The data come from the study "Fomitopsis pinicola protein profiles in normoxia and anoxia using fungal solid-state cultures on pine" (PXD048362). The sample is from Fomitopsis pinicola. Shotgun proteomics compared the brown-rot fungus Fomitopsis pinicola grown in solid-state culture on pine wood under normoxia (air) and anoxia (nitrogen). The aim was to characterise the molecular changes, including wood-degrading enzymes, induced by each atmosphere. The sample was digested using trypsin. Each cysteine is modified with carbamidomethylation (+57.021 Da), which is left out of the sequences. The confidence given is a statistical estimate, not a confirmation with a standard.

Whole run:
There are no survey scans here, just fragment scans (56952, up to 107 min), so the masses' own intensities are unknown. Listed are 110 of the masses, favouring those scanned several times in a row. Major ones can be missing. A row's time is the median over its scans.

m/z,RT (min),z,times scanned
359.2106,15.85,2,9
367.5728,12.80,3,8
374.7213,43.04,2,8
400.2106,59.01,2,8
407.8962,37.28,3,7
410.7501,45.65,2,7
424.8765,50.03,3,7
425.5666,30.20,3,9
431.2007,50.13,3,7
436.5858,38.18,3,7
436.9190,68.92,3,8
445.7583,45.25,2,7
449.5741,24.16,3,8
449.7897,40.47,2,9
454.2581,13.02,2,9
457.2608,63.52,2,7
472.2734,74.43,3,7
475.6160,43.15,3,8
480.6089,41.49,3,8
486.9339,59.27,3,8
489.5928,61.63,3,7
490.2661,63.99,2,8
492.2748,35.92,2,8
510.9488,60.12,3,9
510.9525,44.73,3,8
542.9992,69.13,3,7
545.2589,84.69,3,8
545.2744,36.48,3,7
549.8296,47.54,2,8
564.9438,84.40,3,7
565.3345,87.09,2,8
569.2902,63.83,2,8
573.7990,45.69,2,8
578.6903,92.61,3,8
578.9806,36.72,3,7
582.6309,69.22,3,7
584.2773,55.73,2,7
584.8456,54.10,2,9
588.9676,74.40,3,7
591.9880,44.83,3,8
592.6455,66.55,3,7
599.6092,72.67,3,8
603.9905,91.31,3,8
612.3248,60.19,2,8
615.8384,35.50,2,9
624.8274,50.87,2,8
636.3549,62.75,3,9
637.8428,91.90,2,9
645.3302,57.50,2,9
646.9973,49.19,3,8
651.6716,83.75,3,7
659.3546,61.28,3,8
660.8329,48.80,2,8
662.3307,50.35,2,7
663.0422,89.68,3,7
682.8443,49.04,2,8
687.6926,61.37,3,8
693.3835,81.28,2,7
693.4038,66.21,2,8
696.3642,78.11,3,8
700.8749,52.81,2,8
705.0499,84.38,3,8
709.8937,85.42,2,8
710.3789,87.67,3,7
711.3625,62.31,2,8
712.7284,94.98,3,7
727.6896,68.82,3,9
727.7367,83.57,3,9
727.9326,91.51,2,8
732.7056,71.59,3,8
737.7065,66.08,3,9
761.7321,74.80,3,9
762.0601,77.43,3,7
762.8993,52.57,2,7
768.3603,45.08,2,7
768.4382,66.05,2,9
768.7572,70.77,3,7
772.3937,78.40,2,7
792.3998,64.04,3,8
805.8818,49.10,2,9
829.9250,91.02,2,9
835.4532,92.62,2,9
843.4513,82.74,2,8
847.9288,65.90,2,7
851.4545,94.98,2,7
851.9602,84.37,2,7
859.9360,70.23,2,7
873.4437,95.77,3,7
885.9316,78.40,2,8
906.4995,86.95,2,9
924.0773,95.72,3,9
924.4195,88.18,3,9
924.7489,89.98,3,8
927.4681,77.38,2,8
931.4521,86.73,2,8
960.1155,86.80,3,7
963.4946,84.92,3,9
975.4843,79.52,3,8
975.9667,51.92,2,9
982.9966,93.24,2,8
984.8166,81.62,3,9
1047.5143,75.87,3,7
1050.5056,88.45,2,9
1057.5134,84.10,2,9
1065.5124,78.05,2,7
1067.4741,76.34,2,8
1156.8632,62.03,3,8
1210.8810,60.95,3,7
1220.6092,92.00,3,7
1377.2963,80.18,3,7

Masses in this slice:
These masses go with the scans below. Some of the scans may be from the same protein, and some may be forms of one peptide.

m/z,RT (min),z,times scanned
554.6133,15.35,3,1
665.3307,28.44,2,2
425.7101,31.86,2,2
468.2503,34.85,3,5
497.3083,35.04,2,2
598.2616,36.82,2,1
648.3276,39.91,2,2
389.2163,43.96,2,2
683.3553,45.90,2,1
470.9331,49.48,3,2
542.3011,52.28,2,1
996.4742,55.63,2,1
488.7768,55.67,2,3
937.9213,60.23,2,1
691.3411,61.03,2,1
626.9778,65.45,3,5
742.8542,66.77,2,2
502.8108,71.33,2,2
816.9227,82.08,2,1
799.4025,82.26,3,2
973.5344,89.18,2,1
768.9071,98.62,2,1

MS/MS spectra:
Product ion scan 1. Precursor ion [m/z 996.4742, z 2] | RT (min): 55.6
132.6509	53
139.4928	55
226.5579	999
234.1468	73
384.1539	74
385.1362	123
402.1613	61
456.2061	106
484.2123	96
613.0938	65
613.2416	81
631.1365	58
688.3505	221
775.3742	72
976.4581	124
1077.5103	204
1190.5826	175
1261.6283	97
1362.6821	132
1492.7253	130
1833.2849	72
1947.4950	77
Assigned peaks: y2 +SK (234.1468), y6 (688.3505), y7 +S (775.3742), y9 +SN (976.4581), y10 +T (1077.5103), y11 +L (1190.5826), y12 +A (1261.6283), y13 +T (1362.6821), b4 (402.1613), b4-H2O (384.1539), b4-NH3 (385.1362), b5-NH3 (484.2123), b6-NH3 (613.2416)
Call: QGTDVETALTSNSPEDLSK
How sure: 99%

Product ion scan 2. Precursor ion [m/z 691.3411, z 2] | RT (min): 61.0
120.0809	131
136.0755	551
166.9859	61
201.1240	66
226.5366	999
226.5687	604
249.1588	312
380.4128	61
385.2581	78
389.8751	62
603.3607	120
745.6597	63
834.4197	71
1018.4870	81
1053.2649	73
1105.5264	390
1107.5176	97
Assigned peaks: y3 +PLR (385.2581), y5 +FA (603.3607), y9 (1018.4870), y10 +S (1105.5264), a2 (249.1588), int(LS) (201.1240), immonium F (120.0809), immonium Y (136.0755)
Call: YLSNADDFAPLR
How sure: 90%

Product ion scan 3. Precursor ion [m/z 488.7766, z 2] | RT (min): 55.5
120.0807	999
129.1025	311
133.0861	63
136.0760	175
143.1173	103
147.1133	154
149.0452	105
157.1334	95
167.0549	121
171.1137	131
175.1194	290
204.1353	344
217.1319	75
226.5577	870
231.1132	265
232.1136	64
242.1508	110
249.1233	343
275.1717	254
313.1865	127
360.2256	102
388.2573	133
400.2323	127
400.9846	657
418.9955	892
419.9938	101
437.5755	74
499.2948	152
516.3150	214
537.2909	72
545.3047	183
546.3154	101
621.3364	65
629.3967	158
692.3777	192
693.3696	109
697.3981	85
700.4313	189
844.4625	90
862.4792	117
Assigned peaks: no assignments
Call: none found

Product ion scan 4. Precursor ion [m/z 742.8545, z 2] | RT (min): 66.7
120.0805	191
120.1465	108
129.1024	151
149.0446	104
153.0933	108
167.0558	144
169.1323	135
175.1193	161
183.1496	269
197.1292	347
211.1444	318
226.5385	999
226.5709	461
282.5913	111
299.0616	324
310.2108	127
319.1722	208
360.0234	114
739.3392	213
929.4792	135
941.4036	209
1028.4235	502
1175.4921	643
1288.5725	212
Assigned peaks: y1 +R (175.1193), y3 +GS (319.1722), y7 (739.3392), y9 +SD (941.4036), y10 +S (1028.4235), y11 +F (1175.4921), y12 +L (1288.5725), b2 +VP (197.1292), b3 +L (310.2108), a2 (169.1323), int(PL-CO) (183.1496), int(PL) (211.1444), immonium F (120.0805)
Call: VPLFSSDFASDGSR
How sure: 99%

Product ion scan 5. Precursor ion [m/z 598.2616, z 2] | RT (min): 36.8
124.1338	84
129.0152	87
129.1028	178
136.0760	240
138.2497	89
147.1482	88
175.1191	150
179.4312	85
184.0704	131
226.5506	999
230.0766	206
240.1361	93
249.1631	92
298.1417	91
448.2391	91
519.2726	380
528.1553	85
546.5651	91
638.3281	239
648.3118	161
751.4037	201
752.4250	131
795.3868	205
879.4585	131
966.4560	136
Assigned peaks: y1 +R (175.1191), y3 +CL (448.2391), y4 +A (519.2726), y5 +E (648.3118), y6 +F (795.3868), y8 +GN (966.4560), b2 +ND (230.0766)
Call: NDGNFEACLR
How sure: 99%

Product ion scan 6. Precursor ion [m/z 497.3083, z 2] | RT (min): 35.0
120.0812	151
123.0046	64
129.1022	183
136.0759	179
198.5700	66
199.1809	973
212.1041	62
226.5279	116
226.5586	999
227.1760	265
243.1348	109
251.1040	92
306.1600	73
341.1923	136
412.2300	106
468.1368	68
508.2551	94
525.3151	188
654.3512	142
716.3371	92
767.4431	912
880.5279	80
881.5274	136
Assigned peaks: y3 +GHK (341.1923), y4 +A (412.2300), y5 +I (525.3151), y6 +E (654.3512), y7 +L (767.4431), y8 +I (880.5279), b2 +II (227.1760), y1-H2O (129.1022), a2 (199.1809), int(LE) (243.1348)
Call: IILEIAGHK
How sure: 99%

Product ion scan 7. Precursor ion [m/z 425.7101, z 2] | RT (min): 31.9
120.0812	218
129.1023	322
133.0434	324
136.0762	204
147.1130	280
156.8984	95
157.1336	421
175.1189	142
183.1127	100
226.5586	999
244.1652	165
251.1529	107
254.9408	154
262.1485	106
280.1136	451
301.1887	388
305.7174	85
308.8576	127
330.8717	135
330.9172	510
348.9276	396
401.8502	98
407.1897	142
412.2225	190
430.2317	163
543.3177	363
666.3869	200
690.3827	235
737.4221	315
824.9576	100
Assigned peaks: y1 +K (147.1130), y2 +P (244.1652), y3 +G (301.1887), y4 +E (430.2317), y5 +L (543.3177), y6 +F (690.3827), y1-H2O (129.1023), y4-H2O (412.2225), a1 (133.0434), a2 (280.1136), immonium F (120.0812)
Call: CFLEGPK
How sure: 99%

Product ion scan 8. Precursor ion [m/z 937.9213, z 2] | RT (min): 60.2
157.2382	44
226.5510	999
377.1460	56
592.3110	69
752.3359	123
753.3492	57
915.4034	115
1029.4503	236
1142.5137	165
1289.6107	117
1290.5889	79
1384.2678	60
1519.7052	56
Assigned peaks: y5 (592.3110), y6 +C (752.3359), y7 +Y (915.4034), y8 +N (1029.4503), y9 +L (1142.5137), y10 +F (1289.6107), int(NDF) (377.1460)
Call: IDQNDFLNYCQTSTR
How sure: 90%

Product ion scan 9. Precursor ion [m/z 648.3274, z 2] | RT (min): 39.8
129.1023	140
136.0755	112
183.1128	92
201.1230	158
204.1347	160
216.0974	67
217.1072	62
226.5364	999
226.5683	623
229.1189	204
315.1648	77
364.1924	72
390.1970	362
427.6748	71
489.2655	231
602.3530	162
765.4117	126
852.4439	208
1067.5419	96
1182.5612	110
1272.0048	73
Assigned peaks: y2 +GK (204.1347), y4 +GE (390.1970), y5 +V (489.2655), y6 +L (602.3530), y7 +Y (765.4117), y8 +S (852.4439), y10 +SQ (1067.5419), y11 +D (1182.5612), b2 +LD (229.1189), y1-H2O (129.1023), y3-H2O (315.1648), a2 (201.1230), int(SQ) (216.0974), immonium Y (136.0755)
Call: LDSQSYLVGEGK
How sure: 99%

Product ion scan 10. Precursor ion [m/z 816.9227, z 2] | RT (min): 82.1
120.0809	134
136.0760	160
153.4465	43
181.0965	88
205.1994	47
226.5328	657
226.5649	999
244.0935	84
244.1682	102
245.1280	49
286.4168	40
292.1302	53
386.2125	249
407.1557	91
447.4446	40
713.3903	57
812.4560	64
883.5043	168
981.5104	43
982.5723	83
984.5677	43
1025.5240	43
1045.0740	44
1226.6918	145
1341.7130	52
Assigned peaks: y3 +PNR (386.2125), y6 +VID (713.3903), y7 +V (812.4560), y8 +A (883.5043), y9 +V (982.5723), y11 +PF (1226.6918), y12 +D (1341.7130), b2 +YQ (292.1302), b3 +D (407.1557), immonium F (120.0809), immonium Y (136.0760)
Call: YQDPFVAVVIDPNR
How sure: 99%

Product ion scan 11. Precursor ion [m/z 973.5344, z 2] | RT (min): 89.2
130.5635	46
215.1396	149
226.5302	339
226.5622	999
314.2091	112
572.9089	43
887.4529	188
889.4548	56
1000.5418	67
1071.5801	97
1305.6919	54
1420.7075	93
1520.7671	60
Assigned peaks: y8 (887.4529), y9 +L (1000.5418), y10 +A (1071.5801), y12 +SF (1305.6919), y13 +D (1420.7075), b2 +TL (215.1396), b3 +V (314.2091)
Call: TLVIVDSFALPVQGTETR
How sure: 90%

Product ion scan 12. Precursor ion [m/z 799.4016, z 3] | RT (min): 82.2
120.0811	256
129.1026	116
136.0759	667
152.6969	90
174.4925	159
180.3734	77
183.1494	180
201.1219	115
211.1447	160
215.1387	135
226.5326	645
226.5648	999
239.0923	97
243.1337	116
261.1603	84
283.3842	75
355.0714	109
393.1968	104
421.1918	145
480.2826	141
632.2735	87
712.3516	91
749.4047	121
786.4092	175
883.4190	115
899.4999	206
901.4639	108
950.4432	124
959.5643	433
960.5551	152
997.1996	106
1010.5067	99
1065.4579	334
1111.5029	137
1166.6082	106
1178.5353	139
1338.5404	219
Assigned peaks: y4++ (261.1603), y6 +EV (749.4047), y8 +PL (959.5643), y8++ (480.2826), b2 +IE (243.1337), b10 (1111.5029), y1-H2O (129.1026), a2 (215.1387), immonium F (120.0811), immonium Y (136.0759)
Call: IEDFGVHANQYYPLEVQVFK
How sure: 90%

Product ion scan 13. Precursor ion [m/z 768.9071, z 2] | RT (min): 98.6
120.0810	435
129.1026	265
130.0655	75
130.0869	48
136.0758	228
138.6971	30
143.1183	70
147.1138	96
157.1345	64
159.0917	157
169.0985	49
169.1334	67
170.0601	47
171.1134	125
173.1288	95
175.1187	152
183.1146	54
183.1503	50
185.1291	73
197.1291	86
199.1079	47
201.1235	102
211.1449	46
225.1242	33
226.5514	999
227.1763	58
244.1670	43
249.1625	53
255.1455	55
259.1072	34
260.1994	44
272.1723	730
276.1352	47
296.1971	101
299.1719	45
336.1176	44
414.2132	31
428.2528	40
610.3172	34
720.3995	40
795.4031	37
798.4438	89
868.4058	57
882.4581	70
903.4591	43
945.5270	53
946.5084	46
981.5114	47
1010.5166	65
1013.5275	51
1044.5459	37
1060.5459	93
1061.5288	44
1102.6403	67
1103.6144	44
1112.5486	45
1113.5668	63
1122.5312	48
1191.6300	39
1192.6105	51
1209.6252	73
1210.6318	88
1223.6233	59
Assigned peaks: y1 +R (175.1187), y2 +P (272.1723), y7 (798.4438), y8 +F (945.5270), y9 +D (1060.5459), y10 +Y (1223.6233), b2 +LS (201.1235), y2-NH3 (255.1455), b2-H2O (183.1146), b3-H2O (296.1971), a2 (173.1288), int(GQL) (299.1719), immonium F (120.0810), immonium Y (136.0758)
Call: LSLYDFGQLLDPR
How sure: 99%

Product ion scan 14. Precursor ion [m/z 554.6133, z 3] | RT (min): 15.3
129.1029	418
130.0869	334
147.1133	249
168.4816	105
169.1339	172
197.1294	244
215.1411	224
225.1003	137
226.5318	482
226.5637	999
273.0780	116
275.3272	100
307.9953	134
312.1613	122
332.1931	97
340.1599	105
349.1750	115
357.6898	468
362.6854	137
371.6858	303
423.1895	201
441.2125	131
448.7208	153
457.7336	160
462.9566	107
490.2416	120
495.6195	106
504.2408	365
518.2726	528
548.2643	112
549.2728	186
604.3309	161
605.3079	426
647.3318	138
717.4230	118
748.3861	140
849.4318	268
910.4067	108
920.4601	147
Assigned peaks: no assignments
Call: none found

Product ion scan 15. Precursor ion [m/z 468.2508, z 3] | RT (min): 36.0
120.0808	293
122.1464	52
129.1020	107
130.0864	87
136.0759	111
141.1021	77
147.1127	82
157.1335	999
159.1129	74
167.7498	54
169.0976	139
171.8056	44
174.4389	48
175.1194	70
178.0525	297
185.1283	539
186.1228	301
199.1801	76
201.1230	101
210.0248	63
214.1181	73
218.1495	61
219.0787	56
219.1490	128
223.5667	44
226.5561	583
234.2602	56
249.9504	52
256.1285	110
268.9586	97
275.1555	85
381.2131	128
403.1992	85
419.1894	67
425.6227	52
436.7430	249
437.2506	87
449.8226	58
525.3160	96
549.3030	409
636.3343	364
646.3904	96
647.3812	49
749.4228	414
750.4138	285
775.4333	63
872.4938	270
Assigned peaks: y1 +R (175.1194), y5 (646.3904), y6 +E (775.4333), y7 +P (872.4938), y7++ (436.7430), b2 +NV (214.1181), y11-NH3++ (636.3343), a2 (186.1228)
Call: NVMSVPETELKR
How sure: 90%

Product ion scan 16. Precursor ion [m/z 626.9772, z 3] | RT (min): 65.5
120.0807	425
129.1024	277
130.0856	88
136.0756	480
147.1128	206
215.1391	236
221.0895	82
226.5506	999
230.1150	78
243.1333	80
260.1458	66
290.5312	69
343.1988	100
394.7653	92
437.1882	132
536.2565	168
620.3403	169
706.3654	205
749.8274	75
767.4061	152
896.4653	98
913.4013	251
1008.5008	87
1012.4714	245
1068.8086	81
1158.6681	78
Assigned peaks: y1 +K (147.1128), y5 (620.3403), y6 +F (767.4061), y7 +E (896.4653), b4 (437.1882), b5 +V (536.2565), b7 +LG (706.3654), y1-H2O (129.1024), y1-NH3 (130.0856), int(GY) (221.0895), int(TQ) (230.1150), int(TQL) (343.1988), immonium F (120.0807), immonium Y (136.0756)
Call: NGQHVLGYNEFTQLMK
How sure: 90%

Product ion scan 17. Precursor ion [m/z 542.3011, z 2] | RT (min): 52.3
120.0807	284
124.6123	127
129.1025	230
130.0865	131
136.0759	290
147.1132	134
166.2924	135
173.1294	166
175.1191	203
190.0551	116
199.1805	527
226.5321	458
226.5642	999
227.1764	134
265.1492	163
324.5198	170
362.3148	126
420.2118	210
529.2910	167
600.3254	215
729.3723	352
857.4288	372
Assigned peaks: y1 +R (175.1191), y4 +PWA (529.2910), y4++ (265.1492), y5 +A (600.3254), y6 +E (729.3723), y7 +Q (857.4288), b2 +LL (227.1764), y7-H2O++ (420.2118), a2 (199.1805)
Call: LLQEAPWAR
How sure: 99%

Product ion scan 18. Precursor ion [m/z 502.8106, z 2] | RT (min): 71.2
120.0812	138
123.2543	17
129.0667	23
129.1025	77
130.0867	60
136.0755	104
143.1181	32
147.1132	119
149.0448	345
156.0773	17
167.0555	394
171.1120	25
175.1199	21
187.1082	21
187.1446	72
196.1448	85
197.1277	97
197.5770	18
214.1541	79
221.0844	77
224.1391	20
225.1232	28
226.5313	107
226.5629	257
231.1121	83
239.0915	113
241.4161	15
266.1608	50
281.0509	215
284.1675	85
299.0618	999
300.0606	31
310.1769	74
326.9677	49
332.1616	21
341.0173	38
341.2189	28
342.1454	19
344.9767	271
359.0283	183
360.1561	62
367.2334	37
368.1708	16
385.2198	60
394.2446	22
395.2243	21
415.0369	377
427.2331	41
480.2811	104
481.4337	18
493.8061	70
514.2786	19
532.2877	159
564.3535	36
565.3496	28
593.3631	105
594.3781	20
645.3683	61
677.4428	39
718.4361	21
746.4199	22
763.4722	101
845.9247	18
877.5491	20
Assigned peaks: y1 +K (147.1132), y2 +Y (310.1769), y4 +GL (480.2811), y5 +L (593.3631), y7 +GL (763.4722), y1-H2O (129.1025), y1-NH3 (130.0867), b2-H2O (224.1391), b2-NH3 (225.1232), b4-H2O (394.2446), b6-H2O (564.3535), a2 (214.1541), parent-H2O++ (493.8061), immonium Y (136.0755)
Call: QLGLLGLYK
How sure: 99%

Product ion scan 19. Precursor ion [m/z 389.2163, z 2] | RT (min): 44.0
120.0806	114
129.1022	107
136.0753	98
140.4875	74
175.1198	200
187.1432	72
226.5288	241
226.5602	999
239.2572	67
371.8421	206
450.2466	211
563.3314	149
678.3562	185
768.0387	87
Assigned peaks: y1 +R (175.1198), y4 +GAF (450.2466), y5 +I (563.3314), y6 +D (678.3562), immonium F (120.0806)
Call: VDIGAFR
How sure: 95%

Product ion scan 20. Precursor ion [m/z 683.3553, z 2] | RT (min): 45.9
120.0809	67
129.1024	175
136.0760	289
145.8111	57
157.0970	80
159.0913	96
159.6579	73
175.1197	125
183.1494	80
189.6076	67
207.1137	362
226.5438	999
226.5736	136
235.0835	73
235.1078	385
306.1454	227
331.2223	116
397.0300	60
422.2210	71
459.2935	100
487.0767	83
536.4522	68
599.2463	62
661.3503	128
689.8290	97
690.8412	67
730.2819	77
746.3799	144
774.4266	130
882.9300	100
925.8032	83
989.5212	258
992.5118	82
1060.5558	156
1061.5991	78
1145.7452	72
Assigned peaks: y4 (459.2935), y6 +SD (661.3503), y7 +L (774.4266), y9 +SQ (989.5212), y10 +A (1060.5558), b2 +AY (235.1078), b3 +A (306.1454), y1-H2O (129.1024), a2 (207.1137), immonium Y (136.0760)
Call: AYAASQLSDLAQK
How sure: 99%

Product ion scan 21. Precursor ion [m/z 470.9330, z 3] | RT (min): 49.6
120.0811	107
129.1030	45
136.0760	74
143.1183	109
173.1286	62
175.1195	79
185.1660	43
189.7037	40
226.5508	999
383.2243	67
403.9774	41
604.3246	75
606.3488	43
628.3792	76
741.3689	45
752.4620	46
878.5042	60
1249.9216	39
Assigned peaks: y1 +R (175.1195), y6 (628.3792), y7++ +H (383.2243), y11++ (606.3488), immonium Y (136.0760)
Call: AQYAVLHSLGVPR
How sure: 90%

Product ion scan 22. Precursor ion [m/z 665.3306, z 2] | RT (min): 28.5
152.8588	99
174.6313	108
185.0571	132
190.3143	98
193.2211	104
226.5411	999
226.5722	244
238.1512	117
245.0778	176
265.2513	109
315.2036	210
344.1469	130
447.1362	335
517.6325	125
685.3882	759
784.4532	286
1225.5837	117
Assigned peaks: y3 +PAK (315.2036), y7 (685.3882), y8 +V (784.4532), b4 (447.1362), b2-H2O (185.0571), int(DE) (245.0778), int(DEV) (344.1469)
Call: DSDEVVPATTPAK
How sure: 90%

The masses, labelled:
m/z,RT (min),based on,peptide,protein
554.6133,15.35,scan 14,unlabelled,-
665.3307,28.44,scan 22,DSDEVVPATTPAK,Mitochondrial aspartate-glutamate transporter AGC1 (S8FQH4)
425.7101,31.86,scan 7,CFLEGPK,AB hydrolase-1 domain-containing protein (S8DXK4)
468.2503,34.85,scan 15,NVMSVPETELKR,Mitochondrial aspartate-glutamate transporter AGC1 (S8FQH4)
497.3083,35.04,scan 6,IILEIAGHK,Mitochondrial aspartate-glutamate transporter AGC1 (S8FQH4)
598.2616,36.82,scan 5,NDGNFEACLR,AB hydrolase-1 domain-containing protein (S8DXK4)
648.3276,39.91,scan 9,LDSQSYLVGEGK,AB hydrolase-1 domain-containing protein (S8DXK4)
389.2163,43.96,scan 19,VDIGAFR,COP9 signalosome complex subunit 5 (S8E1W2)
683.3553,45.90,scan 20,AYAASQLSDLAQK,COP9 signalosome complex subunit 5 (S8E1W2)
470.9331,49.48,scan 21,AQYAVLHSLGVPR,AB hydrolase-1 domain-containing protein (S8DXK4)
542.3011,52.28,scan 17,LLQEAPWAR,COP9 signalosome complex subunit 5 (S8E1W2)
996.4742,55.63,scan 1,QGTDVETALTSNSPEDLSK,Mitochondrial aspartate-glutamate transporter AGC1 (S8FQH4)
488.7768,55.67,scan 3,unlabelled,-
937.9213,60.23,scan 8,IDQNDFLNYCQTSTR,Mitochondrial aspartate-glutamate transporter AGC1 (S8FQH4)
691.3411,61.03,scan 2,YLSNADDFAPLR,Glucose-methanol-choline oxidoreductase N-terminal domain-containing protein (S8DUR8)
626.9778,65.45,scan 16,NGQHVLGYNEFTQLMK,Mitochondrial aspartate-glutamate transporter AGC1 (S8FQH4)
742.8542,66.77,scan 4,VPLFSSDFASDGSR,Glucose-methanol-choline oxidoreductase N-terminal domain-containing protein (S8DUR8)
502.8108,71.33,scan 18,QLGLLGLYK,Mitochondrial aspartate-glutamate transporter AGC1 (S8FQH4)
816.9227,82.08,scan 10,YQDPFVAVVIDPNR,COP9 signalosome complex subunit 5 (S8E1W2)
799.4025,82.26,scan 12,IEDFGVHANQYYPLEVQVFK,COP9 signalosome complex subunit 5 (S8E1W2)
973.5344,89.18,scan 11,TLVIVDSFALPVQGTETR,COP9 signalosome complex subunit 5 (S8E1W2)
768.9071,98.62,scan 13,LSLYDFGQLLDPR,Mitochondrial aspartate-glutamate transporter AGC1 (S8FQH4)

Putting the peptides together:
- Scans 1, 6, 8, 13, 15, 16, 18 and 22: 8 peptides of Mitochondrial aspartate-glutamate transporter AGC1 (FOMPIDRAFT_1022455, S8FQH4, Fomitopsis schrenkii). These scans cover residues 16-28, 38-49, 175-190, 220-228, 284-298, 323-335, 504-512 and 644-662 of its 684 residues.
- Scans 2 and 4: 2 peptides of Glucose-methanol-choline oxidoreductase N-terminal domain-containing protein (FOMPIDRAFT_1150457, S8DUR8, Fomitopsis schrenkii). These scans cover residues 61-74 and 453-464 of its 579 residues.
- Scans 5, 7, 9 and 21: 4 peptides of AB hydrolase-1 domain-containing protein (FOMPIDRAFT_1127994, S8DXK4, Fomitopsis schrenkii). These scans cover residues 54-65, 106-118, 161-167 and 258-267 of its 333 residues.
- Scans 10, 11, 12, 17, 19 and 20: 6 peptides of COP9 signalosome complex subunit 5 (FOMPIDRAFT_1025013, S8E1W2, Fomitopsis schrenkii). These scans cover residues 38-46, 88-105, 160-173, 180-186, 210-229 and 259-271 of its 359 residues.